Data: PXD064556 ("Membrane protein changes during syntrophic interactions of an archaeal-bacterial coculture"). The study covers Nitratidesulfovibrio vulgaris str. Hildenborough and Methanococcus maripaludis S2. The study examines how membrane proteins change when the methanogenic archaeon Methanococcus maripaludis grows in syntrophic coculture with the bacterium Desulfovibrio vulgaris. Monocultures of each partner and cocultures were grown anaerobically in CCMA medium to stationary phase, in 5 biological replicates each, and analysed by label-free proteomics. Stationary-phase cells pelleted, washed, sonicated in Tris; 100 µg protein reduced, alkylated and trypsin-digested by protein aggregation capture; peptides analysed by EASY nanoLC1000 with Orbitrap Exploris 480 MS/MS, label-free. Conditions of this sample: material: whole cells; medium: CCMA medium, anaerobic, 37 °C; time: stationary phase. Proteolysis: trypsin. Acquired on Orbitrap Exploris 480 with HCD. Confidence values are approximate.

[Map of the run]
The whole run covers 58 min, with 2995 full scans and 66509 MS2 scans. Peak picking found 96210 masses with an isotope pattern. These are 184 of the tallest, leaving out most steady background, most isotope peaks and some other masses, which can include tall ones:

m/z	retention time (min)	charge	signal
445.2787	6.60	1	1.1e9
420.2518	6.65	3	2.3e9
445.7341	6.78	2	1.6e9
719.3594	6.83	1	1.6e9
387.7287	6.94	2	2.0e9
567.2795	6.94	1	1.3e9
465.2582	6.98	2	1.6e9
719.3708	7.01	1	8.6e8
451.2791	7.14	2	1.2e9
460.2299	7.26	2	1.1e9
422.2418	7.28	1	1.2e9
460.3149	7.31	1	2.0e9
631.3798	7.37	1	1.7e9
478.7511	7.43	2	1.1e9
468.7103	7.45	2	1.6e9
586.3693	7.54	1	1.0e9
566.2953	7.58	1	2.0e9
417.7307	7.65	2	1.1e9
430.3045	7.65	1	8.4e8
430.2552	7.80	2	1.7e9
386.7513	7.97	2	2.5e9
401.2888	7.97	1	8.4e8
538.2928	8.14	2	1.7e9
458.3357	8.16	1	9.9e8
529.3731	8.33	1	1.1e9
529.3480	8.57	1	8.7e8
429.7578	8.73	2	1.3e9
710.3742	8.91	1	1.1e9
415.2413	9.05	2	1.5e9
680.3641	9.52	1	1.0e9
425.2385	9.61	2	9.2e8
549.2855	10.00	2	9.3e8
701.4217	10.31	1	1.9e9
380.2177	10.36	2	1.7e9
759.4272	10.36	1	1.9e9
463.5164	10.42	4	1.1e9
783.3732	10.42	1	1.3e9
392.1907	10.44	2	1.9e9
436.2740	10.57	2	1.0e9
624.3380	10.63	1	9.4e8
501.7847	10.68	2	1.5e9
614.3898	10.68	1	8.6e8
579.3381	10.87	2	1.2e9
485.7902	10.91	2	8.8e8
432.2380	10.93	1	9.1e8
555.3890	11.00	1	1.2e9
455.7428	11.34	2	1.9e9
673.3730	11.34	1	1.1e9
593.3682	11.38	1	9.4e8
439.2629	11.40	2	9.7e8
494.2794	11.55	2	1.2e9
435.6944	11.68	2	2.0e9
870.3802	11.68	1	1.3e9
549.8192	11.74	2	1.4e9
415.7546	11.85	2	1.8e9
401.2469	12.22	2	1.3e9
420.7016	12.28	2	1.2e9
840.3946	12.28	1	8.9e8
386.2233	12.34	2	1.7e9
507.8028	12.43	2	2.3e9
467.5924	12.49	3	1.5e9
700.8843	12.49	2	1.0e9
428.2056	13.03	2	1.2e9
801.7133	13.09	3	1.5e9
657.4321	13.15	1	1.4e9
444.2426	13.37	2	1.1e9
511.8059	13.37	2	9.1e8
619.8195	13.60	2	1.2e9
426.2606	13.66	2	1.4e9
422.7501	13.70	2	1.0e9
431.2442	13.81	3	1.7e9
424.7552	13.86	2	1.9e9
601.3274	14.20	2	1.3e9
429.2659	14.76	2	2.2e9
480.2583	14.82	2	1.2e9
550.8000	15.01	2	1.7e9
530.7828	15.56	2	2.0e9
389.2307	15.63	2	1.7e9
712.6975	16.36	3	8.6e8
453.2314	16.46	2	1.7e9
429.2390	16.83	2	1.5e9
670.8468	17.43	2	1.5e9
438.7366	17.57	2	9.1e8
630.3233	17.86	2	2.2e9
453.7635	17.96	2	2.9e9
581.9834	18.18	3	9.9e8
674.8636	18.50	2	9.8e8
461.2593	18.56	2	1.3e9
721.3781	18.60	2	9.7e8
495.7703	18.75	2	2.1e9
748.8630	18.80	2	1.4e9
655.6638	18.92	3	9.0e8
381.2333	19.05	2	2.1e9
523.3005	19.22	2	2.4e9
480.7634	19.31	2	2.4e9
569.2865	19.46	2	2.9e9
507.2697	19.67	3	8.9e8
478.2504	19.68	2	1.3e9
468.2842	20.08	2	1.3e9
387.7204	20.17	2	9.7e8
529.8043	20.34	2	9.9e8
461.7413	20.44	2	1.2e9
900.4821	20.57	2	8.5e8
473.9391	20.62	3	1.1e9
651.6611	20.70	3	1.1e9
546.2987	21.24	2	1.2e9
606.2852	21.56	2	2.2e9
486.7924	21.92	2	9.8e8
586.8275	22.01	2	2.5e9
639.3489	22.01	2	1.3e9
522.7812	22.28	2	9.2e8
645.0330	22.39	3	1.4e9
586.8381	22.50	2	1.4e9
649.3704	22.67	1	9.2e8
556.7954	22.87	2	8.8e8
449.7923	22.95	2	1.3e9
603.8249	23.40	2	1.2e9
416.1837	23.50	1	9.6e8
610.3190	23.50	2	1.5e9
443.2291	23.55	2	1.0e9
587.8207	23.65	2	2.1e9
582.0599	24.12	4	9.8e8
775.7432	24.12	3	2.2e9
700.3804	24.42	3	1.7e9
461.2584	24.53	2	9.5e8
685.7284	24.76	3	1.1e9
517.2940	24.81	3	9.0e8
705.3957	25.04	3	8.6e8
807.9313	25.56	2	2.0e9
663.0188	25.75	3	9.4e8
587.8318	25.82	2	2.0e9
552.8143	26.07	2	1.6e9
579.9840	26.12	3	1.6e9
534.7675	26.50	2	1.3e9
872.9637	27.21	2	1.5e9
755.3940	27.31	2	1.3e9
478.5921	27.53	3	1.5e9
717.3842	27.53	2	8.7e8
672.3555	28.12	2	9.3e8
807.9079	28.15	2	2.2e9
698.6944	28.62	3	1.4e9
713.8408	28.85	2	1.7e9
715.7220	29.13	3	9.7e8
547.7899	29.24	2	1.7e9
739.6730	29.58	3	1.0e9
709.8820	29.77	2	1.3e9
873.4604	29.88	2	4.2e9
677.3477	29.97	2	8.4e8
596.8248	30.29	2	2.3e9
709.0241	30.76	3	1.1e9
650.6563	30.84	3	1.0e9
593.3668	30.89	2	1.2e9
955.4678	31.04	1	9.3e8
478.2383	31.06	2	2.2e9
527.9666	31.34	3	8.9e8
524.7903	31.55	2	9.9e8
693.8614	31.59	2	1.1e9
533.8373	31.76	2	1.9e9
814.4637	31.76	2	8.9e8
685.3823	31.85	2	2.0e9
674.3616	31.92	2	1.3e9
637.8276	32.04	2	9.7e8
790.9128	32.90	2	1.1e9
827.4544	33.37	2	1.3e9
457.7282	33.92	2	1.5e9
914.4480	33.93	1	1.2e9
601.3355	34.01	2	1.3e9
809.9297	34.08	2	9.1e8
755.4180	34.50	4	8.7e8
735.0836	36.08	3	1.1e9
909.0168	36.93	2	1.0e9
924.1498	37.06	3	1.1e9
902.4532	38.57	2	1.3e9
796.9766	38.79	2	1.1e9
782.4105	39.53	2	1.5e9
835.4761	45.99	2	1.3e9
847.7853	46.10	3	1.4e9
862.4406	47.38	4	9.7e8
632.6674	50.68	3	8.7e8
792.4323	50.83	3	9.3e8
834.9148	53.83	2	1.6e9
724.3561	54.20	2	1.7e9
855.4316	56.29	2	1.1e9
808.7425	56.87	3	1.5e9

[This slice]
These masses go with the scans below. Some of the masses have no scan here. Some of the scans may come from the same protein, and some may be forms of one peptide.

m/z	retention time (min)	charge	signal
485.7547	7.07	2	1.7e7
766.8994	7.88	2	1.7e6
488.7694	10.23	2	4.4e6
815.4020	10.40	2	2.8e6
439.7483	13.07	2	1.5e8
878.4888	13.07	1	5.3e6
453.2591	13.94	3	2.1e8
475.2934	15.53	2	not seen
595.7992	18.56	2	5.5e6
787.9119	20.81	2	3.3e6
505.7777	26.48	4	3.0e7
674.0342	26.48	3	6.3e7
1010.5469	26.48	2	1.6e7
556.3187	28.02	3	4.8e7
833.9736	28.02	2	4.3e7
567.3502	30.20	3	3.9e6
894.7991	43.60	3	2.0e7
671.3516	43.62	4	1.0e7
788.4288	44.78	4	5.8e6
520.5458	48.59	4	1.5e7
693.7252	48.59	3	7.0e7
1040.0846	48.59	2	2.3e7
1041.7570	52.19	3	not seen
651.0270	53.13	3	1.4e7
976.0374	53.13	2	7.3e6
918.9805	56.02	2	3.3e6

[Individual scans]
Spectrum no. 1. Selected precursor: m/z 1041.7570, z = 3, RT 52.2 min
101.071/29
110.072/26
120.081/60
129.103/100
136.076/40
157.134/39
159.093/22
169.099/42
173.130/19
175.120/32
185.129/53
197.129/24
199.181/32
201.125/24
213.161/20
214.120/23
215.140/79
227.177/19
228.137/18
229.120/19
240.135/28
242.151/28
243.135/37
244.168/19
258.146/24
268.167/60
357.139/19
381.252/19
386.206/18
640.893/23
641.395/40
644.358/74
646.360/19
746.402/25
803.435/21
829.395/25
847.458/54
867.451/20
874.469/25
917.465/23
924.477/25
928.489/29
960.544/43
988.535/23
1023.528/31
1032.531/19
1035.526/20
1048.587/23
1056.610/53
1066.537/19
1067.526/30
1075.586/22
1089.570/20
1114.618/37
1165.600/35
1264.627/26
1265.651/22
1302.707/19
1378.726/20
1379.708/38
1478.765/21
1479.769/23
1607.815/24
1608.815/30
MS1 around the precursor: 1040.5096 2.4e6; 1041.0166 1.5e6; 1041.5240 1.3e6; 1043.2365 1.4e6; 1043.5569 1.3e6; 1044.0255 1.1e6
Match: no confident match

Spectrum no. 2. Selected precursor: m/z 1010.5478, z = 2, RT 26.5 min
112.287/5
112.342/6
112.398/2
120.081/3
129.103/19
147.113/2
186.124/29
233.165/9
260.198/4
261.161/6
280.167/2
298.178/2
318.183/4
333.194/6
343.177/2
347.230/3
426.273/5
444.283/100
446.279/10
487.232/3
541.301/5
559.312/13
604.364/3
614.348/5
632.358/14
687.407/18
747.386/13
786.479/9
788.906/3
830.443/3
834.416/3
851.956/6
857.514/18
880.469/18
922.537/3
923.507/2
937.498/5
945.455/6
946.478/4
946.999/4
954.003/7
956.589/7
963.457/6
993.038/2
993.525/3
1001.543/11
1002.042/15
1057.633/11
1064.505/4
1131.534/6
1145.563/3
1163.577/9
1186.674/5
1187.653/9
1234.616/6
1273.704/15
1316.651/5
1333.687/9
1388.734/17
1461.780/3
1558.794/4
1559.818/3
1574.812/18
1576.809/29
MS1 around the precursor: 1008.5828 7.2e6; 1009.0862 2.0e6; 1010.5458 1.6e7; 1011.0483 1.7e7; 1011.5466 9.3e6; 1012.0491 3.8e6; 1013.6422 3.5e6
Match: LFGKWDSETVAVKDPSLK (confidence 99%)
From: Small ribosomal subunit protein uS7 (rps7, Q6LXI3, Methanococcus maripaludis)
Explained peaks: y1 at 147.113, y2 at 260.198, y3 at 347.230, y4 at 444.283, y5 at 559.312, y6 at 687.407, y7 at 786.479, y8 at 857.514, y9 at 956.589, y10 at 1057.633, y11 at 1186.674, y12 at 1273.704, y13 at 1388.734, y14 at 1574.812, y15++ at 851.956, y16++ at 880.469, y17++ at 954.003, b2 at 261.161, b3 at 318.183, b4 at 446.279, b5 at 632.358, b6 at 747.386, b7 at 834.416, b8 at 963.457, b9 at 1064.505, b10 at 1163.577, b11 at 1234.616, b12 at 1333.687, b13 at 1461.780, b14 at 1576.809, b14++ at 788.906, b17++ at 937.498, y1-H2O at 129.103, y4-H2O at 426.273, y5-H2O at 541.301, b5-H2O at 614.348, b8-H2O at 945.455, b10-H2O at 1145.563, b12-NH3 at 1316.651, b14-H2O at 1558.794, a2 at 233.165, a5 at 604.364, precursor-H2O++ at 1001.543, precursor-NH3++ at 1002.042, internal GK at 186.124, internal PSL-H2O at 280.167, internal PSL at 298.178, internal FGK at 333.194, internal GKWD at 487.232, imm. F at 120.081

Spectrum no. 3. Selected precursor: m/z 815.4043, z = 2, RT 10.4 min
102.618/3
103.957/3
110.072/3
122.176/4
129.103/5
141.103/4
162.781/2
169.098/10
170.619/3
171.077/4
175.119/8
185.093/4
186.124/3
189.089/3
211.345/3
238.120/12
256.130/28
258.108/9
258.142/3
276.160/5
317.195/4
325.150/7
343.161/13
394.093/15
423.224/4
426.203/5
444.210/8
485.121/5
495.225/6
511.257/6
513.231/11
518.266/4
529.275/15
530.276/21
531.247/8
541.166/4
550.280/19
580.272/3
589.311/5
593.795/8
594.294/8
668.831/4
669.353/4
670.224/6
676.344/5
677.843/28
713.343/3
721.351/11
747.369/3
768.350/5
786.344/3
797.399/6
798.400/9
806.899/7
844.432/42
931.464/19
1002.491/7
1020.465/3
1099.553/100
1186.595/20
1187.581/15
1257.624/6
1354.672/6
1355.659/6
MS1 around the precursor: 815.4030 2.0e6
Match: STSPASPASPASAGNATR (confidence 99%)
From: 5-formyltetrahydrofolate cyclo-ligase (DVU_0366, Q72F49, Nitratidesulfovibrio vulgaris)
Explained peaks: y1 at 175.119, y5 at 518.266, y6 at 589.311, y7 at 676.344, y8 at 747.369, y9 at 844.432, y10 at 931.464, y11 at 1002.491, y12 at 1099.553, y12++ at 550.280, y13 at 1186.595, y13++ at 593.795, y14 at 1257.624, y15 at 1354.672, y15++ at 677.843, y16++ at 721.351, b2 at 189.089, b5 at 444.210, b6 at 531.247, y15-H2O++ at 668.831, b2-H2O at 171.077, b3-H2O at 258.108, b5-H2O at 426.203, b6-H2O at 513.231, b9-H2O at 768.350, internal PA-CO at 141.103, internal PA at 169.098, internal SP at 185.093, internal SPA-H2O at 238.120, internal SPA at 256.130, internal SPAS at 343.161, y13++ iso1 at 594.294

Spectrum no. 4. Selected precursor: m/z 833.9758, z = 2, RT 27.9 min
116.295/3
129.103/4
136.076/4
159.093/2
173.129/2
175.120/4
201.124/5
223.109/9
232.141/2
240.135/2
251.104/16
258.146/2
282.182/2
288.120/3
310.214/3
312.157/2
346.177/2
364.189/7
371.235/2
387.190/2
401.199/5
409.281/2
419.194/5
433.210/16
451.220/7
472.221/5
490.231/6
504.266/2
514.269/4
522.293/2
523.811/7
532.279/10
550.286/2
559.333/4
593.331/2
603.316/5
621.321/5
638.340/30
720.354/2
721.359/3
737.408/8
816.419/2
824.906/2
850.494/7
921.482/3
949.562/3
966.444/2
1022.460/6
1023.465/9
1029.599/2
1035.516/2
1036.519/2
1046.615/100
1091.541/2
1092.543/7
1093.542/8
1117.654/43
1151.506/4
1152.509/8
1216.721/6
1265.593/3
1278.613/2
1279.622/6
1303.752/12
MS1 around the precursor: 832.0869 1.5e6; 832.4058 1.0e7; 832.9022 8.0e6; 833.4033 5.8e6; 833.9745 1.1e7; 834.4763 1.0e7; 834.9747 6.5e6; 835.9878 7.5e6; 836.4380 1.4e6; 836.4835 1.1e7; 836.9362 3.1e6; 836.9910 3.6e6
Match: SYISVAPVLVPHTAGR (confidence 99%)
From: Small ribosomal subunit protein uS7 (rps7, Q6LXI3, Methanococcus maripaludis)
Explained peaks: y1 at 175.120, y2 at 232.141, y6 at 638.340, y7 at 737.408, y8 at 850.494, y9 at 949.562, y10 at 1046.615, y10++ at 523.811, y11 at 1117.654, y11++ at 559.333, y12 at 1216.721, y13 at 1303.752, b2 at 251.104, b3 at 364.189, b4 at 451.220, b5 at 550.286, b6 at 621.321, b10 at 1029.599, b3-H2O at 346.177, b4-H2O at 433.210, b5-H2O at 532.279, b6-H2O at 603.316, a2 at 223.109, a5 at 522.293, a6 at 593.331, internal PVL at 310.214, internal PVLV at 409.281, imm. Y at 136.076
Probably co-isolated: LSGEWGNSIEESSLR [z=2] - b2 at 201.124, b3 at 258.146, b4 at 387.190, y6 at 720.354, y10 at 1091.541

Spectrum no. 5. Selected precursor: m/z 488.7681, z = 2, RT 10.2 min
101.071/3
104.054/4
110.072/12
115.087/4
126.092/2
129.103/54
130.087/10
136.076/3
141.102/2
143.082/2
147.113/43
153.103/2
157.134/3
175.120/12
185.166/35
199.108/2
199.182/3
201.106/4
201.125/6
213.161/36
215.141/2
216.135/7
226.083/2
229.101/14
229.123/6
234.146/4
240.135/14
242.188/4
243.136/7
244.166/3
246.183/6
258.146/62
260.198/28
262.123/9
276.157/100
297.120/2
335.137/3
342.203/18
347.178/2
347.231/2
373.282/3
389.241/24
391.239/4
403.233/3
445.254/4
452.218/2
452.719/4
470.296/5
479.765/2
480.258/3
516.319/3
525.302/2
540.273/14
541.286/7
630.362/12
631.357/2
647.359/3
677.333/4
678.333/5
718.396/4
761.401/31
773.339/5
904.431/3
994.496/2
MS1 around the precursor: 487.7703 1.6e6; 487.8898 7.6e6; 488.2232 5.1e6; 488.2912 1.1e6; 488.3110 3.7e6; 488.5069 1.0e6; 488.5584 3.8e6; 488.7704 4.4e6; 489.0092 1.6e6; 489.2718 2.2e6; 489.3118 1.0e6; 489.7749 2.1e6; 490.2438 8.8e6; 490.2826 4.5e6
Match: SKMNIVER (confidence 90%)
From: Small ribosomal subunit protein uS7 (rps7, Q6LXI3, Methanococcus maripaludis)
Explained peaks: y1 at 175.120, y3 at 403.233, y4 at 516.319, y5 at 630.362, y6 at 761.401, y7++ at 445.254, b2 at 216.135, b3 at 347.178, b2-NH3 at 199.108, precursor-H2O++ at 479.765, precursor-NH3++ at 480.258, imm. M at 104.054

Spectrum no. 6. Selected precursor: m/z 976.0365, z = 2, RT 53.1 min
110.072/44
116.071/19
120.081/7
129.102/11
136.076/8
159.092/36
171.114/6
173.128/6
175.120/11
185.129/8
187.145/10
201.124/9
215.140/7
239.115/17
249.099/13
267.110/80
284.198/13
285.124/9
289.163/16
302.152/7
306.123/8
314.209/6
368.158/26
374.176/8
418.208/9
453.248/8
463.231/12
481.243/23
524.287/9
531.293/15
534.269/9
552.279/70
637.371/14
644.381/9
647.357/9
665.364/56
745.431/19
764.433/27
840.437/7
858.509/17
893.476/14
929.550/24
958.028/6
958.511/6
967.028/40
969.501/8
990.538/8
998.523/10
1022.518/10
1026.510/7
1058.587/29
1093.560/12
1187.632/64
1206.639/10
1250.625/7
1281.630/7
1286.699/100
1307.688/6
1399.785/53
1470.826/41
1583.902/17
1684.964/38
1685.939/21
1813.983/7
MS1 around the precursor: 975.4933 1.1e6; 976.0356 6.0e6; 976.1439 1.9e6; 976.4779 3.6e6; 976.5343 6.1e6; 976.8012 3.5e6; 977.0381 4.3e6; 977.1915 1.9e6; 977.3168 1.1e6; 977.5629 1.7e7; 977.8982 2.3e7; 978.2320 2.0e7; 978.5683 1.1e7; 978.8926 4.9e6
Match: HETLAIVEEALTIIENR (confidence 99%)
From: Small ribosomal subunit protein uS7 (rps7, Q6LXI3, Methanococcus maripaludis)
Explained peaks: y1 at 175.120, y2 at 289.163, y3 at 418.208, y4 at 531.293, y5 at 644.381, y6 at 745.431, y7 at 858.509, y8 at 929.550, y9 at 1058.587, y10 at 1187.632, y11 at 1286.699, y12 at 1399.785, y13 at 1470.826, y14 at 1583.902, y15 at 1684.964, y16 at 1813.983, b2 at 267.110, b3 at 368.158, b4 at 481.243, b5 at 552.279, b6 at 665.364, b7 at 764.433, b8 at 893.476, b9 at 1022.518, b10 at 1093.560, b11 at 1206.639, b12 at 1307.688, b2-H2O at 249.099, b4-H2O at 463.231, b5-H2O at 534.269, b6-H2O at 647.357, a2 at 239.115, a4 at 453.248, a5 at 524.287, a6 at 637.371, precursor-H2O++ at 967.028, internal LA at 185.129, internal TL-CO at 187.145, internal TL at 215.140, internal AIV at 284.198, imm. H at 110.072

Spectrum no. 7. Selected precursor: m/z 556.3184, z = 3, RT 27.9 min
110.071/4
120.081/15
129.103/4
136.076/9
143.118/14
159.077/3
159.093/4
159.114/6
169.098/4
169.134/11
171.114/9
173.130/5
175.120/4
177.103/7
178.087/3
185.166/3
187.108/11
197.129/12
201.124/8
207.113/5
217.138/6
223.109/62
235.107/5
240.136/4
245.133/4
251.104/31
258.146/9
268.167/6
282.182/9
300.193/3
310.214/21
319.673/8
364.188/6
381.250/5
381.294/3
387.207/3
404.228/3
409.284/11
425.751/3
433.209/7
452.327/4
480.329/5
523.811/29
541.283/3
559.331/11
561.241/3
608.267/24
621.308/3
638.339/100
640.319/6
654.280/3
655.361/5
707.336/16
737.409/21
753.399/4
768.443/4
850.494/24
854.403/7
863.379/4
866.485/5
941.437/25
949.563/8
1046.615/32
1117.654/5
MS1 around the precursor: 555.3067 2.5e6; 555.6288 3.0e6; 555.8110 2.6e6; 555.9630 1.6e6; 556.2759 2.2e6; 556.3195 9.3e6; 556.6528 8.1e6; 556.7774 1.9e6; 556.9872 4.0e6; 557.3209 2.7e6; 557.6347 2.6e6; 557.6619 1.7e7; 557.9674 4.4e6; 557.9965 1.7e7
The same neutral mass as scan 4, at another charge and at about the same time. The peaks in common include scan 4's y6, y7, y8, y9, y10, y10++, y11 and y11++.
Match: SYISVAPVLVPHTAGR (confidence 99%)
From: Small ribosomal subunit protein uS7 (rps7, Q6LXI3, Methanococcus maripaludis)
Explained peaks: y1 at 175.120, y4 at 404.228, y5 at 541.283, y6 at 638.339, y6++ at 319.673, y7 at 737.409, y8 at 850.494, y8++ at 425.751, y9 at 949.563, y10 at 1046.615, y10++ at 523.811, y11 at 1117.654, y11++ at 559.331, b2 at 251.104, b3 at 364.188, y6-NH3 at 621.308, b4-H2O at 433.209, a2 at 223.109, internal VA-CO at 143.118, internal SV-CO at 159.114, internal AP at 169.098, internal PV-CO at 169.134, internal VA at 171.114, internal IS-CO at 173.130, internal SV at 187.108, internal PV at 197.129, internal IS at 201.124, internal SVA-H2O at 240.136, internal SVA at 258.146, internal VAP at 268.167, internal ISV-H2O at 282.182, internal ISV at 300.193, internal PVL at 310.214, internal APVL at 381.250, internal PVLV at 409.284, imm. H at 110.071, imm. Y at 136.076

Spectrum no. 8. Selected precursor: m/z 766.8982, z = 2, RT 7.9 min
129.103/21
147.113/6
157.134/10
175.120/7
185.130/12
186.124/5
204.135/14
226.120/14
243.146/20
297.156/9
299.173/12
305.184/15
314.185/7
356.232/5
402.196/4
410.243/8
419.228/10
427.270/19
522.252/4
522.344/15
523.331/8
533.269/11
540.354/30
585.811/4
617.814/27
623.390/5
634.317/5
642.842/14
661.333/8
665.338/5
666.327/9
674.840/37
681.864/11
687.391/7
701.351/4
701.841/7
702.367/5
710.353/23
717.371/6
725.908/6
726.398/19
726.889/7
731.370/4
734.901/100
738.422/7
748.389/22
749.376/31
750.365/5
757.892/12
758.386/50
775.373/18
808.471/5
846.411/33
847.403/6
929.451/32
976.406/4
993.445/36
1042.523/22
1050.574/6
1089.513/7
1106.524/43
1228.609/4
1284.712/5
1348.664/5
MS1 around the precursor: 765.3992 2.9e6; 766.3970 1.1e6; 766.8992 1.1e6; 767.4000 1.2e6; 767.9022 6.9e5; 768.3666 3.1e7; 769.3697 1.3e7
Match: LANKLM(ox)ANQNNTGK (confidence 99%)
From: Small ribosomal subunit protein uS7 (rps7, Q6LXI3, Methanococcus maripaludis)
Explained peaks: y1 at 147.113, y2 at 204.135, y3 at 305.184, y4 at 419.228, y5 at 533.269, y6 at 661.333, y7 at 775.373, y8 at 846.411, y9 at 993.445, y10 at 1106.524, y11++ at 617.814, y12 at 1348.664, y12++ at 674.840, y13++ at 710.353, b2 at 185.130, b3 at 299.173, b4 at 427.270, b5 at 540.354, b6 at 687.391, b11 at 1228.609, b12++ at 665.338, y1-H2O at 129.103, y2-H2O at 186.124, y4-NH3 at 402.196, y9-CH4SO at 929.451, y9-NH3 at 976.406, y10-NH3 at 1089.513, y12-CH4SO++ at 642.842, y12-NH3++ at 666.327, y13-H2O++ at 701.351, y13-NH3++ at 701.841, b4-NH3 at 410.243, b5-H2O at 522.344, b5-NH3 at 523.331, b6-CH4SO at 623.390, b8-CH4SO at 808.471, b10-CH4SO at 1050.574, a2 at 157.134, precursor-CH4SO++ at 734.901, precursor-H2O++ at 757.892, precursor-NH3++ at 758.386, internal NK at 243.146, internal ANK at 314.185, internal NKL at 356.232

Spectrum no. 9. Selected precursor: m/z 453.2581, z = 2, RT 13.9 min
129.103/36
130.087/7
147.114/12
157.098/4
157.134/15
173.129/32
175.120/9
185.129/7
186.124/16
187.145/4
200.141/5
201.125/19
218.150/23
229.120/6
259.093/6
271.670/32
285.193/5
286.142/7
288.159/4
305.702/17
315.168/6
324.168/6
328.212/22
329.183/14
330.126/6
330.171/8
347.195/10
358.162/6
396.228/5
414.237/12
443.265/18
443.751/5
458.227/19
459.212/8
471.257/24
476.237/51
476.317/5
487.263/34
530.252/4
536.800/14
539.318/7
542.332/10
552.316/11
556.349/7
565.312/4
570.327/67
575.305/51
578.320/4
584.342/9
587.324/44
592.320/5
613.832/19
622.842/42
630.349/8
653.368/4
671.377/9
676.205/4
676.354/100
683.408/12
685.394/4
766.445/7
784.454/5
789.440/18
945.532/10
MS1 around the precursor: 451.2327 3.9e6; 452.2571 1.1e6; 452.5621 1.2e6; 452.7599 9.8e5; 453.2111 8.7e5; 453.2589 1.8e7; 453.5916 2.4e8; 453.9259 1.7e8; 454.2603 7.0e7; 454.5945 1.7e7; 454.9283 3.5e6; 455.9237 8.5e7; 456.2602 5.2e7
Match: unassigned
Seems to contain ions of: VGKEGVITVEEAK [z=3] - y1 at 147.114, b2 at 157.098, y2 at 218.150, b3 at 285.193, y3 at 347.195, b4 at 414.237, b5 at 471.257, y4 at 476.237, b6 at 570.327, y5 at 575.305, y6 at 676.354, b7 at 683.408, b8 at 784.454, y7 at 789.440

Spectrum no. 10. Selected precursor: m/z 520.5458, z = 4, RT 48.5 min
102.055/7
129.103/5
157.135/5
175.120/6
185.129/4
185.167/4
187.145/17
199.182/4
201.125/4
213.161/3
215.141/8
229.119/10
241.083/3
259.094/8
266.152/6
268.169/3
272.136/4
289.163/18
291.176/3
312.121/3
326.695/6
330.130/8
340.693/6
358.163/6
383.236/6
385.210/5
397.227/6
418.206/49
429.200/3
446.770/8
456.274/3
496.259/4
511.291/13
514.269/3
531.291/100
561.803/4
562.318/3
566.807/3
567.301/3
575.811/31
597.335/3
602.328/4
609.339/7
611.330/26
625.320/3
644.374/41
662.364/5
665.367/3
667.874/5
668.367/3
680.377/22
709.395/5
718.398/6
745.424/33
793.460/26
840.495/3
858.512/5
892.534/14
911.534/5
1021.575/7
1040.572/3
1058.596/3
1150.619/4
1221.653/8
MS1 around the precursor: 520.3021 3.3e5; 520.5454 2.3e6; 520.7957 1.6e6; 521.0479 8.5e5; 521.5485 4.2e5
Compared with scan 6, this peptide measures about 128.10 Da heavier. Shared peaks include that scan's y1, y2, y3, y4, y5, y6, y7 and y9. Shifted by that mass: scan 6's b3 to 496.259 (b4 here), b4 to 609.339 (b5 here), b5 to 680.377 (b6 here), b6 to 793.460 (b7 here), b7 to 892.534 (b8 here).
Match: KHETLAIVEEALTIIENR (confidence 99%)
From: Small ribosomal subunit protein uS7 (rps7, Q6LXI3, Methanococcus maripaludis)
Explained peaks: y1 at 175.120, y2 at 289.163, y3 at 418.206, y4 at 531.291, y4++ at 266.152, y5 at 644.374, y6 at 745.424, y7 at 858.512, y9 at 1058.596, b4 at 496.259, b5 at 609.339, b6 at 680.377, b6++ at 340.693, b7 at 793.460, b8 at 892.534, b8++ at 446.770, b9 at 1021.575, b9++ at 511.291, b10 at 1150.619, b10++ at 575.811, b11 at 1221.653, b11++ at 611.330, b12++ at 667.874, b13++ at 718.398, y2-NH3 at 272.136, y4-NH3 at 514.269, y7-H2O at 840.495, y8-H2O at 911.534, y8-H2O++ at 456.274, y9-H2O at 1040.572, b6-H2O at 662.364, b10-H2O++ at 566.807, b10-NH3++ at 567.301, b11-H2O++ at 602.328, b13-H2O++ at 709.395, internal LA-CO at 157.135, internal LA at 185.129, internal IV-CO at 185.167, internal TL-CO at 187.145, internal VE-CO at 201.125, internal IV at 213.161, internal TL at 215.141, internal VE at 229.119, internal EE-H2O at 241.083, internal EE at 259.094, internal EEA-H2O at 312.121, internal EEA at 330.130, internal VEE at 358.163, internal VEEA at 429.200, imm. E at 102.055

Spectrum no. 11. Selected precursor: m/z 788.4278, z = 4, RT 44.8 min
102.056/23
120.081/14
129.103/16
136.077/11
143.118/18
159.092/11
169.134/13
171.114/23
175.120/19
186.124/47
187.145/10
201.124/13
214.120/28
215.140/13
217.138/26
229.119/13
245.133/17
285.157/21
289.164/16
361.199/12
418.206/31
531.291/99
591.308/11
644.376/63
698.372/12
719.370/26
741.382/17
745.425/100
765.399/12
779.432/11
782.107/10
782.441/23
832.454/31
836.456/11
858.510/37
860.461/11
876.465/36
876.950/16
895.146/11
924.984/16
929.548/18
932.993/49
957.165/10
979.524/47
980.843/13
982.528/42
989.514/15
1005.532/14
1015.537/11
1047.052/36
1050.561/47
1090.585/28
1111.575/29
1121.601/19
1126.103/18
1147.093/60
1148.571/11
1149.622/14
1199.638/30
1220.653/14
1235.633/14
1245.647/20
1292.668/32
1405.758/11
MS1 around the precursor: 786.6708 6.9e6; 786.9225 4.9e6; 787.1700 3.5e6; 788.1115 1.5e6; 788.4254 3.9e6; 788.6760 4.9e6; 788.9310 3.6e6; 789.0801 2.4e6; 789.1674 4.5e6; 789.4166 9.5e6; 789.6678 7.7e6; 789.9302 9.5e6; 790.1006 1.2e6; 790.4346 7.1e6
Against scan 10, this peptide measures about 1071.53 Da heavier. The peaks in common include that scan's y1, y2, y3, y4, y5, y6 and y7. Moved by the same mass, divided by the ion's charge: that scan's b8++ to 982.528 (b18++ here), b9++ to 1047.052 (b19++ here), b10++ to 1111.575 (b20++ here), b11++ to 1147.093 (b21++ here).
Match: LMANQNNTGKKHETLAIVEEALTIIENR (confidence 90%)
From: Small ribosomal subunit protein uS7 (rps7, Q6LXI3, Methanococcus maripaludis)
Explained peaks: y1 at 175.120, y2 at 289.164, y3 at 418.206, y4 at 531.291, y5 at 644.376, y6 at 745.425, y7 at 858.510, y8 at 929.548, b2 at 245.133, b17++ at 932.993, b18++ at 982.528, b19++ at 1047.052, b19+++ at 698.372, b20++ at 1111.575, b20+++ at 741.382, b21++ at 1147.093, b23-NH3++ at 1245.647, a2 at 217.138, internal GK at 186.124, internal TL-CO at 187.145, internal VE-CO at 201.124, internal TL at 215.140, internal VE at 229.119, imm. E at 102.056

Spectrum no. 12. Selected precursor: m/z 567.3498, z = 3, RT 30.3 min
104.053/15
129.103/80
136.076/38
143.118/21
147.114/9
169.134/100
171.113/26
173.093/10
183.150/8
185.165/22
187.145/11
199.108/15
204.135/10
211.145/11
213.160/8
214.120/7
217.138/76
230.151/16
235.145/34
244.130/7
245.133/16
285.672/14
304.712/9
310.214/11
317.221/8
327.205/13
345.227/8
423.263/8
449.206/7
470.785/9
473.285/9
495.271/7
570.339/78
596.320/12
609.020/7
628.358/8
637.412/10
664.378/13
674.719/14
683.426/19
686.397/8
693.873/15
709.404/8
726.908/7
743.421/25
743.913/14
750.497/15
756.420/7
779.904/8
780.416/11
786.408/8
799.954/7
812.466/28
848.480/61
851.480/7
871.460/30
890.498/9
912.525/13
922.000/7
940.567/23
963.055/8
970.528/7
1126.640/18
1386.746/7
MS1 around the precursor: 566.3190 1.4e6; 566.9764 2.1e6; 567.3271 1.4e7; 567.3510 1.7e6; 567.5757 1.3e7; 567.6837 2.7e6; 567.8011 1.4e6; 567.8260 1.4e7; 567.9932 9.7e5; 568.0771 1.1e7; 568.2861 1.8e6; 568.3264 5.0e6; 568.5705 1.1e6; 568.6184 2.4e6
Match: KLNAPLIVAAITGGHPK (confidence 90%)
From: Isopentenyl-diphosphate delta-isomerase (fni, Q6M174, Methanococcus maripaludis)
Explained peaks: y1 at 147.114, y5 at 495.271, y6 at 596.320, y7 at 709.404, y9 at 851.480, b6 at 637.412, b7 at 750.497, y1-H2O at 129.103
Probably co-isolated: LMPTKPLVMESVKEIPQLGR [z=4] - b2 at 245.133, y3 at 345.227, y4 at 473.285, y5 at 570.339, y6 at 683.426, y7 at 812.466, y8 at 940.567, y12 at 1386.746

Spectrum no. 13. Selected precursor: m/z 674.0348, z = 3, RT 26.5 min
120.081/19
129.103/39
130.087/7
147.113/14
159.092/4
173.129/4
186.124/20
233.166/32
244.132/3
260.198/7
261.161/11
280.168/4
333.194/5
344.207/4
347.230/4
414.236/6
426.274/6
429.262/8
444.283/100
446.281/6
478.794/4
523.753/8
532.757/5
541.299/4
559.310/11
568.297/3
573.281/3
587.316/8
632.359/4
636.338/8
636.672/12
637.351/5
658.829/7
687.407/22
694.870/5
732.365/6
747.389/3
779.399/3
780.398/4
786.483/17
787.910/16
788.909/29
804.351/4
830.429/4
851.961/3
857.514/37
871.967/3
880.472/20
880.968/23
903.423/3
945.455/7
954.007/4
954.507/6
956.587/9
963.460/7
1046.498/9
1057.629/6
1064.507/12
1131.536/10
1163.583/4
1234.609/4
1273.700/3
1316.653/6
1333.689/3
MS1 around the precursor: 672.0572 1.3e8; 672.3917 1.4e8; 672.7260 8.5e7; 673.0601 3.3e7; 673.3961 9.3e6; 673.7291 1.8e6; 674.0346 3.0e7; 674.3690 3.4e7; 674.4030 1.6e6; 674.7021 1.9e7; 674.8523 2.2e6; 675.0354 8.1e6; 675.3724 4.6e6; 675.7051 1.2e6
The same neutral mass as scan 2, in a different charge state and at about the same time. The peaks in common include that scan's y7, y8, y9, y10, y12, y15++, y16++ and y17++.
Match: LFGKWDSETVAVKDPSLK (confidence 99%)
From: Small ribosomal subunit protein uS7 (rps7, Q6LXI3, Methanococcus maripaludis)
Explained peaks: y1 at 147.113, y2 at 260.198, y3 at 347.230, y4 at 444.283, y5 at 559.310, y6 at 687.407, y6++ at 344.207, y7 at 786.483, y8 at 857.514, y8++ at 429.262, y9 at 956.587, y9++ at 478.794, y10 at 1057.629, y12 at 1273.700, y12++ at 637.351, y13++ at 694.870, y14++ at 787.910, y15++ at 851.961, y16++ at 880.472, y16+++ at 587.316, y17++ at 954.007, y17+++ at 636.338, b2 at 261.161, b4 at 446.281, b5 at 632.359, b6 at 747.389, b8 at 963.460, b9 at 1064.507, b9++ at 532.757, b10 at 1163.583, b11 at 1234.609, b12 at 1333.689, b14++ at 788.909, y1-H2O at 129.103, y1-NH3 at 130.087, y4-H2O at 426.274, y5-H2O at 541.299, y14-NH3++ at 779.399, y16-NH3++ at 871.967, b8-H2O at 945.455, b9-H2O at 1046.498, b9-H2O++ at 523.753, b10-H2O++ at 573.281, b12-NH3 at 1316.653, b12-NH3++ at 658.829, b14-NH3++ at 780.398, a2 at 233.166, internal GK at 186.124, internal KD at 244.132, internal FGK at 333.194, internal AVKD at 414.236, imm. F at 120.081, imm. W at 159.092, y17+++ iso1 at 636.672, y16++ iso1 at 880.968, y17++ iso1 at 954.507

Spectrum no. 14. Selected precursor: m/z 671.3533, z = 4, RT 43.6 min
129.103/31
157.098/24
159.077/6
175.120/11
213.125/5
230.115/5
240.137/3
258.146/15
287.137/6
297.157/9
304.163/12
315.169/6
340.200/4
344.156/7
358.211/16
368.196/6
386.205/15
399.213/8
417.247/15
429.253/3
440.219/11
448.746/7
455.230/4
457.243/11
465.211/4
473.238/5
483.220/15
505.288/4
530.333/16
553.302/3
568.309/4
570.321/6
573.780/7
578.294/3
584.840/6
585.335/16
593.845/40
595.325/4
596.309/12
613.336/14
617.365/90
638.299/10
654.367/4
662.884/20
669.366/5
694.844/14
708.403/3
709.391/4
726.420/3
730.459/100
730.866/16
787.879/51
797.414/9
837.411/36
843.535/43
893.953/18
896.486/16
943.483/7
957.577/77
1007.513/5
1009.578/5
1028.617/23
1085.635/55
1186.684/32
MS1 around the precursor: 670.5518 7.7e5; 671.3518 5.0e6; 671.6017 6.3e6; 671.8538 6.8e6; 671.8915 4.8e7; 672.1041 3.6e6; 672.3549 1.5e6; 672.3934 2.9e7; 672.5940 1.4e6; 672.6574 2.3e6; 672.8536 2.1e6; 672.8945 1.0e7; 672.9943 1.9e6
Match: TKENPVQVLVDALENSGPREETTR (confidence 90%)
From: Small ribosomal subunit protein uS7 (rps7, Q6LXI3, Methanococcus maripaludis)
Explained peaks: y1 at 175.120, y10++ at 573.780, y11++ at 638.299, y12++ at 694.844, y14++ at 787.879, y15++ at 837.411, y16++ at 893.953, y16+++ at 596.309, y17++ at 943.483, y18++ at 1007.513, b4 at 473.238, b6 at 669.366, b7 at 797.414, b7++ at 399.213, b8 at 896.486, b8++ at 448.746, b9 at 1009.578, b9++ at 505.288, b2-NH3 at 213.125, b4-H2O at 455.230
Probably co-isolated: GVTGANLLSLLER [z=2] - b2 at 157.098, b3 at 258.146, y2 at 304.163, b4 at 315.169, b5 at 386.205, y3 at 417.247, y4 at 530.333, b7 at 613.336, y5 at 617.365, b8 at 726.420, y7 at 843.535, y8 at 957.577, y9 at 1028.617, y10 at 1085.635, y11 at 1186.684

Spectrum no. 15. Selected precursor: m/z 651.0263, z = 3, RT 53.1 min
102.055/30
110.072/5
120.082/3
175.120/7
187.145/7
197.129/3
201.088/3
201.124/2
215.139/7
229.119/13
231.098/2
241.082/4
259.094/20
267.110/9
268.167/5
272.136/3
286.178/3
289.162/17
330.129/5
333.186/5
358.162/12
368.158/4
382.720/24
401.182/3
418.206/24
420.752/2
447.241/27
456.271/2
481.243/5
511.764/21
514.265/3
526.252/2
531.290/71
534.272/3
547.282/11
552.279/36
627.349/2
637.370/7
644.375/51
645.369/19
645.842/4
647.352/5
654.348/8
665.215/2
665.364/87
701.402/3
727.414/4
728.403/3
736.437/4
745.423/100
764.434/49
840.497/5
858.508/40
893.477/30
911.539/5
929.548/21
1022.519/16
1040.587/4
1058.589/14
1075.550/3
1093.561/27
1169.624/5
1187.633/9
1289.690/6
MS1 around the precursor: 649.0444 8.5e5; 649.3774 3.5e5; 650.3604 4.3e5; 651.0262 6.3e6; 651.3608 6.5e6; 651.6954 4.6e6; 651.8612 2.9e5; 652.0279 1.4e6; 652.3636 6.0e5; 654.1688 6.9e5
Same neutral mass as scan 6, at another charge and at about the same time. The peaks in common include scan 6's y3, y4, y5, y6, y7, y8, y9 and y10.
Match: HETLAIVEEALTIIENR (confidence 99%)
From: Small ribosomal subunit protein uS7 (rps7, Q6LXI3, Methanococcus maripaludis)
Explained peaks: y1 at 175.120, y2 at 289.162, y3 at 418.206, y4 at 531.290, y5 at 644.375, y6 at 745.423, y7 at 858.508, y8 at 929.548, y9 at 1058.589, y10 at 1187.633, b2 at 267.110, b3 at 368.158, b4 at 481.243, b5 at 552.279, b6 at 665.364, b6++ at 333.186, b7 at 764.434, b7++ at 382.720, b8 at 893.477, b8++ at 447.241, b9 at 1022.519, b9++ at 511.764, b10 at 1093.561, b10++ at 547.282, b12++ at 654.348, y2-NH3 at 272.136, y3-NH3 at 401.182, y4-NH3 at 514.265, y5-NH3 at 627.349, y6-H2O at 727.414, y6-NH3 at 728.403, y7-H2O at 840.497, y7-H2O++ at 420.752, y8-H2O at 911.539, y8-H2O++ at 456.271, y9-H2O at 1040.587, y10-H2O at 1169.624, b5-H2O at 534.272, b6-H2O at 647.352, b10-H2O at 1075.550, b12-H2O at 1289.690, a6 at 637.370, a7 at 736.437, internal TL-CO at 187.145, internal TL-H2O at 197.129, internal EA at 201.088, internal VE-CO at 201.124, internal TL at 215.139, internal VE at 229.119, internal ET at 231.098, internal EE-H2O at 241.082, internal EE at 259.094, internal TLA-H2O at 268.167, internal TLA at 286.178, internal EEA at 330.129, internal VEE at 358.162, imm. E at 102.055, imm. H at 110.072

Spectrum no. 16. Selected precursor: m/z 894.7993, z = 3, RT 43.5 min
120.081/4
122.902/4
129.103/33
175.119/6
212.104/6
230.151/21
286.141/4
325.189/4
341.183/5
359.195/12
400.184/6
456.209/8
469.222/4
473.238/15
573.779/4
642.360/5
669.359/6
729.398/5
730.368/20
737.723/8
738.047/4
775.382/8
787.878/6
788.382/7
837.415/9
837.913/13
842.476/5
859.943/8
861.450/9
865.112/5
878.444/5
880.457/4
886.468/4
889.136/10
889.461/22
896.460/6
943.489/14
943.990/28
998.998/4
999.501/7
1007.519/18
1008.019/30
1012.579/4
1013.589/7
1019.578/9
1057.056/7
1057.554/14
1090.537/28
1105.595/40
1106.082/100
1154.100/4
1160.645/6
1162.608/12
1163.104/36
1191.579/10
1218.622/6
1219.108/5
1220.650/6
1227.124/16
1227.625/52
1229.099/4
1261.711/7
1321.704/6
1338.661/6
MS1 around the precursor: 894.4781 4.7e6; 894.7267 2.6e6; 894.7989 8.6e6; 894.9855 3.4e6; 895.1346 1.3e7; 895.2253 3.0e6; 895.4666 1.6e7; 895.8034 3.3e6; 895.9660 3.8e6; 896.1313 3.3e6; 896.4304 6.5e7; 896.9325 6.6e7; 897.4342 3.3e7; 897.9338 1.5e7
The same neutral mass as scan 14, in a different charge state and at about the same time. Recurring here: that scan's b4, b6, y1, y10++, y14++, y15++, y17++ and y18++.
Match: TKENPVQVLVDALENSGPREETTR (confidence 90%)
From: Small ribosomal subunit protein uS7 (rps7, Q6LXI3, Methanococcus maripaludis)
Explained peaks: y1 at 175.119, y10++ at 573.779, y13++ at 730.368, y14++ at 787.878, y15++ at 837.415, y17++ at 943.489, y18++ at 1007.519, y19++ at 1057.056, y20++ at 1105.595, y21++ at 1162.608, y22++ at 1227.124, b2 at 230.151, b3 at 359.195, b4 at 473.238, b6 at 669.359, y18-NH3++ at 998.998, y21-NH3++ at 1154.100, y22-NH3++ at 1218.622, b3-H2O at 341.183, b4-NH3 at 456.209, b17-NH3++ at 889.461, precursor-NH3+++ at 889.136, internal VDA at 286.141, internal PVQ at 325.189, y14++ iso1 at 788.382, y15++ iso1 at 837.913, y17++ iso1 at 943.990, y18-NH3++ iso1 at 999.501, y18++ iso1 at 1008.019, y19++ iso1 at 1057.554

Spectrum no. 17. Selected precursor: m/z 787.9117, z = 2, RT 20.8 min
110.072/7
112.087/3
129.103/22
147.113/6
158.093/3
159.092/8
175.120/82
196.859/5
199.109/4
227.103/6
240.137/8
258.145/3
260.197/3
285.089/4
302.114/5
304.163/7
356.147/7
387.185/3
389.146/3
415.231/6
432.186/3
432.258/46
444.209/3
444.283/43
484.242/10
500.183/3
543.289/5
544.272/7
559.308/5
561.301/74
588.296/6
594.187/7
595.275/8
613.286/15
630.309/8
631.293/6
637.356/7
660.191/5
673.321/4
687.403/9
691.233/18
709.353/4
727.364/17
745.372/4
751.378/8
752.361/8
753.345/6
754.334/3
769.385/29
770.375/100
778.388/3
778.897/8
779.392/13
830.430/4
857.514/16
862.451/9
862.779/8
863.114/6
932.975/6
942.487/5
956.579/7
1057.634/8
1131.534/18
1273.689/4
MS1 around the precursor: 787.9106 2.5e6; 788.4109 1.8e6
Against scan 2, this peptide measures about 445.27 Da lighter. Recurring here: scan 2's y2, y4, y5, y6, y8, y9, y10 and y12. Shifted by that mass: that scan's b6 to 302.114 (b2 here), b7 to 389.146 (b3 here), b14 to 1131.534 (b10 here).
Match: WDSETVAVKDPSLK (confidence 99%)
From: Small ribosomal subunit protein uS7 (rps7, Q6LXI3, Methanococcus maripaludis)
Explained peaks: y1 at 147.113, y2 at 260.197, y4 at 444.283, y5 at 559.308, y6 at 687.403, y8 at 857.514, y9 at 956.579, y10 at 1057.634, y12 at 1273.689, y12++ at 637.356, b2 at 302.114, b3 at 389.146, b10 at 1131.534, y1-H2O at 129.103, b4-H2O at 500.183, precursor-H2O++ at 778.897, precursor-NH3++ at 779.392, imm. W at 159.092

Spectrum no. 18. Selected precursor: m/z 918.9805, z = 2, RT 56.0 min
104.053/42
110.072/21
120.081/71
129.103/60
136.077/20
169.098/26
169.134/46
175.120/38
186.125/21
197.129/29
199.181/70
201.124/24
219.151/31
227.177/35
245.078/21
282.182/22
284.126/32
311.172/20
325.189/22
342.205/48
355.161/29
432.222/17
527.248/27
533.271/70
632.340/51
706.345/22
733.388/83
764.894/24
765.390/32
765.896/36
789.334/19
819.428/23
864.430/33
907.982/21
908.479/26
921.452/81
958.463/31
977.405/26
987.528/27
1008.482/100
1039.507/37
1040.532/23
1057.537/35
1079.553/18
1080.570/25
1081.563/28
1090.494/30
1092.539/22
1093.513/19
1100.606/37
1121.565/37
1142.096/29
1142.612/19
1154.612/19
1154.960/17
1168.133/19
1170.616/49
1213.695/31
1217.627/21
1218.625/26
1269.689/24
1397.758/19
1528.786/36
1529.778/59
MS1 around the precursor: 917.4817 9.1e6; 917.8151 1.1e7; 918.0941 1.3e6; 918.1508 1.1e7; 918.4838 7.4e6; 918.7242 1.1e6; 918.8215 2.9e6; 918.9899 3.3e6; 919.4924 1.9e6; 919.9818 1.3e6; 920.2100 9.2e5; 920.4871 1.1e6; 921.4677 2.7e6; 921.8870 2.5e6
Match: ENPVQVLVDALENSGPR (confidence 90%)
From: Small ribosomal subunit protein uS7 (rps7, Q6LXI3, Methanococcus maripaludis)
Explained peaks: y1 at 175.120, y9 at 958.463, y10 at 1057.537, y11 at 1170.616, y12 at 1269.689, y13 at 1397.758

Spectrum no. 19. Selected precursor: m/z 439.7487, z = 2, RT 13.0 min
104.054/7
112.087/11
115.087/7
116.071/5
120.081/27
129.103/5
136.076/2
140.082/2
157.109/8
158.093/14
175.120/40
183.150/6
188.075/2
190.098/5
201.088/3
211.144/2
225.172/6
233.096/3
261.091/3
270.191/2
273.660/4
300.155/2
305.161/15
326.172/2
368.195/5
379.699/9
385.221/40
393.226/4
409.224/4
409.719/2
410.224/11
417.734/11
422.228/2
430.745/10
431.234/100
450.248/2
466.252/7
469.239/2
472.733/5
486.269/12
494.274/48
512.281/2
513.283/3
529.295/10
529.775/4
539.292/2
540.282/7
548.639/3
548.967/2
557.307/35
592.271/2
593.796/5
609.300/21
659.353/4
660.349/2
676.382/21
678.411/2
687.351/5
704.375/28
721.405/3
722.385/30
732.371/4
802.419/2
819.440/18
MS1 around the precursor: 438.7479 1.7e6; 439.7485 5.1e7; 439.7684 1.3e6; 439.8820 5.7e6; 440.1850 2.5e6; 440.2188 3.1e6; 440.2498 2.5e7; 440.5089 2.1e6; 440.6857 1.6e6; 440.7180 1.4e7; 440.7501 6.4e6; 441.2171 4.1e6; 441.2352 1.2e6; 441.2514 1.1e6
Match: RLDTAFR (confidence 99%)
From: Small ribosomal subunit protein uS7 (rps7, Q6LXI3, Methanococcus maripaludis)
Explained peaks: y1 at 175.120, y3 at 393.226, y4 at 494.274, y5 at 609.300, y6 at 722.385, b2 at 270.191, b3 at 385.221, b4 at 486.269, b5 at 557.307, b6 at 704.375, y1-H2O at 157.109, y1-NH3 at 158.093, y2-NH3 at 305.161, y5-NH3 at 592.271, b3-NH3 at 368.195, b4-NH3 at 469.239, b5-H2O at 539.292, b5-NH3 at 540.282, b6-NH3 at 687.351, a6 at 676.382, precursor-H2O++ at 430.745, precursor-NH3++ at 431.234, imm. R-NH3 at 112.087, imm. F at 120.081

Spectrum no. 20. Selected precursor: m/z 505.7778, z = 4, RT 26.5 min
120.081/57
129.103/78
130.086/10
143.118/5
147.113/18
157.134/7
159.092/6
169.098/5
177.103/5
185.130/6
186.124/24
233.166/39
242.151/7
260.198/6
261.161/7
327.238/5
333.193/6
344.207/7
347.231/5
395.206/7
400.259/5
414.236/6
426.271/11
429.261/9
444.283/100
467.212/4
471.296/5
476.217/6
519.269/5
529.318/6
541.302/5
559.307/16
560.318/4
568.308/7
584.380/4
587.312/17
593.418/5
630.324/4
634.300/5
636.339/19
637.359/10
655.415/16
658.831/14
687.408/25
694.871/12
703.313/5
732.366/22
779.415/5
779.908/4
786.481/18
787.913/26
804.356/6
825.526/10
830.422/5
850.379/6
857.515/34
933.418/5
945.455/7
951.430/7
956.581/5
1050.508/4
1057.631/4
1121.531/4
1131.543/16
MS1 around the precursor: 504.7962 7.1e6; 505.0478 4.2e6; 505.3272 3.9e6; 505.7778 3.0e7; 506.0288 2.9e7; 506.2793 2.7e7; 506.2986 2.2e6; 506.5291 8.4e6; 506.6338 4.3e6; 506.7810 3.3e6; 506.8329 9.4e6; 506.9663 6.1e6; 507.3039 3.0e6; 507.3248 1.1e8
Same neutral mass as scan 13, at another charge and at about the same time. Shared peaks include that scan's y8++, y9, y10, y12++, y13++, y14++, y16+++ and y17+++.
Match: LFGKWDSETVAVKDPSLK (confidence 99%)
From: Small ribosomal subunit protein uS7 (rps7, Q6LXI3, Methanococcus maripaludis)
Explained peaks: y1 at 147.113, y2 at 260.198, y3 at 347.231, y4 at 444.283, y5 at 559.307, y6 at 687.408, y6++ at 344.207, y7 at 786.481, y8 at 857.515, y8++ at 429.261, y9 at 956.581, y10 at 1057.631, y10++ at 529.318, y12++ at 637.359, y13++ at 694.871, y14++ at 787.913, y15+++ at 568.308, y16+++ at 587.312, y17+++ at 636.339, b2 at 261.161, y1-H2O at 129.103, y1-NH3 at 130.086, y4-H2O at 426.271, y5-H2O at 541.302, b8-H2O at 945.455, b12-NH3++ at 658.831, b14-H2O++ at 779.908, a2 at 233.166, internal GK at 186.124, internal FGK at 333.193, internal AVKD at 414.236, imm. F at 120.081, imm. W at 159.092
Probably co-isolated: LAGIALAPVGK [z=2] - b2 at 185.130, b3 at 242.151, y4 at 400.259, y5 at 471.296, y6 at 584.380, y7 at 655.415, y9 at 825.526

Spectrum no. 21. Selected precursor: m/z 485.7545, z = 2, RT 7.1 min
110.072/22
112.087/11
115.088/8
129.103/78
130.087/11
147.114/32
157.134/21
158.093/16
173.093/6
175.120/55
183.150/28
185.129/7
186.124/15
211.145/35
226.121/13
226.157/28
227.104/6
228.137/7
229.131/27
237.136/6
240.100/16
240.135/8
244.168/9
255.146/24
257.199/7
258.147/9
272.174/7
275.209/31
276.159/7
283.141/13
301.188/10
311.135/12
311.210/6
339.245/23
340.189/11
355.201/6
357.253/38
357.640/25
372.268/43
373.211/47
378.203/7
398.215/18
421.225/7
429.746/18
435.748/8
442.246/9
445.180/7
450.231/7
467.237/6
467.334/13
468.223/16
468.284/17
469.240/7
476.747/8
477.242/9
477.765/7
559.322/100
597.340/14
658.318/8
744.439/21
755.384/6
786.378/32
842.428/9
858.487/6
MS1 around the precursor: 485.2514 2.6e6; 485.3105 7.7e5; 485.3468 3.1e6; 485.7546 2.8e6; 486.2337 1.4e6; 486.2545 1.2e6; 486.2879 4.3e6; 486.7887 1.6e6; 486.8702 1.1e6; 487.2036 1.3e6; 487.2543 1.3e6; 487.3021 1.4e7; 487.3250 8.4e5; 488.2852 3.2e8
Match: ALGASESAHK (confidence 80%)
From: Small ribosomal subunit protein uS7 (rps7, Q6LXI3, Methanococcus maripaludis), if the peptide is right
Explained peaks: y1 at 147.114, y4 at 442.246, y6 at 658.318, y8 at 786.378, y9++ at 450.231, b2 at 185.129, y1-H2O at 129.103, y1-NH3 at 130.087, a2 at 157.134, precursor-H2O++ at 476.747, precursor-NH3++ at 477.242, imm. H at 110.072

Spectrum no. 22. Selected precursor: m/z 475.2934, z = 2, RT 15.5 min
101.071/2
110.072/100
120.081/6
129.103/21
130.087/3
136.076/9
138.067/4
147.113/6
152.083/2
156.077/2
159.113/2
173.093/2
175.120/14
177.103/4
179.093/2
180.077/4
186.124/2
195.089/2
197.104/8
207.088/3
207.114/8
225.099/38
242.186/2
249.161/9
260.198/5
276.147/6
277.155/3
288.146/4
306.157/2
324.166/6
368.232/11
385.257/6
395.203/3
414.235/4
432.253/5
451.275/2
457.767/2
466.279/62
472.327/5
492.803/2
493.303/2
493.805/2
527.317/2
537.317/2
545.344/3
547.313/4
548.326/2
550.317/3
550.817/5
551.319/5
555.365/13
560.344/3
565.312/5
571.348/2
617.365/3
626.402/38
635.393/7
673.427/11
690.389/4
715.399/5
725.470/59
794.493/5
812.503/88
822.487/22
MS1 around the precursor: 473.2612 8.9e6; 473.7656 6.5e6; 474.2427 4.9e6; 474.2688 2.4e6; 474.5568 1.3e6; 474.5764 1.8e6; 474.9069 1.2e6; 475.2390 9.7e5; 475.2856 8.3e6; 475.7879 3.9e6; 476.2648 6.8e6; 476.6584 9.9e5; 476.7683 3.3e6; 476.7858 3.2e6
Match: YILKGDLK (confidence 98%)
From: Isopentenyl-diphosphate delta-isomerase (fni, Q6M174, Methanococcus maripaludis)
Explained peaks: y1 at 147.113, y2 at 260.198, y4 at 432.253, y5 at 560.344, y6 at 673.427, b2 at 277.155, b6 at 690.389, y1-H2O at 129.103, y1-NH3 at 130.087, y2-H2O at 242.186, y4-H2O at 414.235, a2 at 249.161, imm. Y at 136.076
Probably co-isolated: HSVAGLPIR [z=2] - y1 at 175.120, b2 at 225.099, b3 at 324.166, y3 at 385.257, b4 at 395.203, y5 at 555.365, b6 at 565.312, y6 at 626.402, y7 at 725.470, y8 at 812.503

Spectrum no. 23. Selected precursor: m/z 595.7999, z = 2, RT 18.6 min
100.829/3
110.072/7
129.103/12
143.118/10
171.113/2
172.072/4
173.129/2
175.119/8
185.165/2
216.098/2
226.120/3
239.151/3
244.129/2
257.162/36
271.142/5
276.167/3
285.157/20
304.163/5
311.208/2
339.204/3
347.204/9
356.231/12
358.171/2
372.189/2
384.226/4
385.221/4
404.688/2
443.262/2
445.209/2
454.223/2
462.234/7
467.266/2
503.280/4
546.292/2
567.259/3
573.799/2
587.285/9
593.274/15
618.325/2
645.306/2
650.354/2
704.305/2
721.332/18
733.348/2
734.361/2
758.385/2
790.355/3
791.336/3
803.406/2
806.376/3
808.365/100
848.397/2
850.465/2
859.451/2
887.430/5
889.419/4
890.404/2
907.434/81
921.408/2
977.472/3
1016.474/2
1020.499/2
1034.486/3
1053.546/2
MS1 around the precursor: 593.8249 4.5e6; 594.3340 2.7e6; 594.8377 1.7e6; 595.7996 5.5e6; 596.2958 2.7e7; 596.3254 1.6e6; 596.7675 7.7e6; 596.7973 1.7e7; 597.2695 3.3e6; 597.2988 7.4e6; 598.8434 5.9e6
Match: RLDMELEER (confidence 90%)
From: DUF2802 domain-containing protein (Dvul_0163, A0A0H3A595, Nitratidesulfovibrio vulgaris)
Explained peaks: y1 at 175.119, y2 at 304.163, y4 at 546.292, y6 at 806.376, y7 at 921.408, y8 at 1034.486, b3 at 385.221, b5 at 645.306, b6 at 758.385, b7 at 887.430, b8 at 1016.474, precursor-NH3++ at 587.285
Probably co-isolated: GGGIVSQMDATR [z=2] - b3 at 172.072, y2 at 276.167, b4 at 285.157, y3 at 347.204, b5 at 384.226, y4 at 462.234, y5 at 593.274, y6 at 721.332, y7 at 808.365, y8 at 907.434

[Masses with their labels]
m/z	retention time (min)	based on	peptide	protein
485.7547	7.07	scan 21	ALGASESAHK (uncertain)	rps7, if the peptide is right
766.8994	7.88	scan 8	LANKLM(ox)ANQNNTGK	rps7
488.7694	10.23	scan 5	SKMNIVER	rps7
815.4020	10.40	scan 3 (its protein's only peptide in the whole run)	STSPASPASPASAGNATR	5-formyltetrahydrofolate cyclo-ligase (Q72F49) (rests on one peptide)
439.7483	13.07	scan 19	RLDTAFR	rps7
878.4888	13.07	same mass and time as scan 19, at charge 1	RLDTAFR	rps7
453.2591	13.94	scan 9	unknown	-
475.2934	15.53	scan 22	YILKGDLK	fni
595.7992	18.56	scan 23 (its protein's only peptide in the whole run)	RLDMELEER	DUF2802 domain-containing protein (A0A0H3A595) (rests on one peptide)
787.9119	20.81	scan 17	WDSETVAVKDPSLK	rps7
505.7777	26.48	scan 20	LFGKWDSETVAVKDPSLK	rps7
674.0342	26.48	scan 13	LFGKWDSETVAVKDPSLK	rps7
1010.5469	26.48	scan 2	LFGKWDSETVAVKDPSLK	rps7
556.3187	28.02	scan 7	SYISVAPVLVPHTAGR	rps7
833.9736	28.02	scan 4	SYISVAPVLVPHTAGR	rps7
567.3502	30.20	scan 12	KLNAPLIVAAITGGHPK	fni
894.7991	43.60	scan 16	TKENPVQVLVDALENSGPREETTR	rps7
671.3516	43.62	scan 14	TKENPVQVLVDALENSGPREETTR	rps7
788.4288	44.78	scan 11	LMANQNNTGKKHETLAIVEEALTIIENR	rps7
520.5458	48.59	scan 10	KHETLAIVEEALTIIENR	rps7
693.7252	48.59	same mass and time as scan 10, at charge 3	KHETLAIVEEALTIIENR	rps7
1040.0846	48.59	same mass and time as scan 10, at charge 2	KHETLAIVEEALTIIENR	rps7
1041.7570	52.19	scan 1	unknown	-
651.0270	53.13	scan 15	HETLAIVEEALTIIENR	rps7
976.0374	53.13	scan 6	HETLAIVEEALTIIENR	rps7
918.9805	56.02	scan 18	ENPVQVLVDALENSGPR	rps7

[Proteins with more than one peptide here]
- Scans 2, 4, 5, 6, 7, 8, 10, 11, 13, 14, 15, 16, 17, 18, 19 and 20: 11 peptides of Small ribosomal subunit protein uS7 (rps7, Q6LXI3, Methanococcus maripaludis). These scans cover residues 5-38, 47-110 and 129-135 of its 188 residues. Scan 21 may belong here too.
- Scans 12 and 22: 2 peptides of Isopentenyl-diphosphate delta-isomerase (fni, Q6M174, Methanococcus maripaludis). These scans cover residues 58-74 and 342-349 of its 355 residues.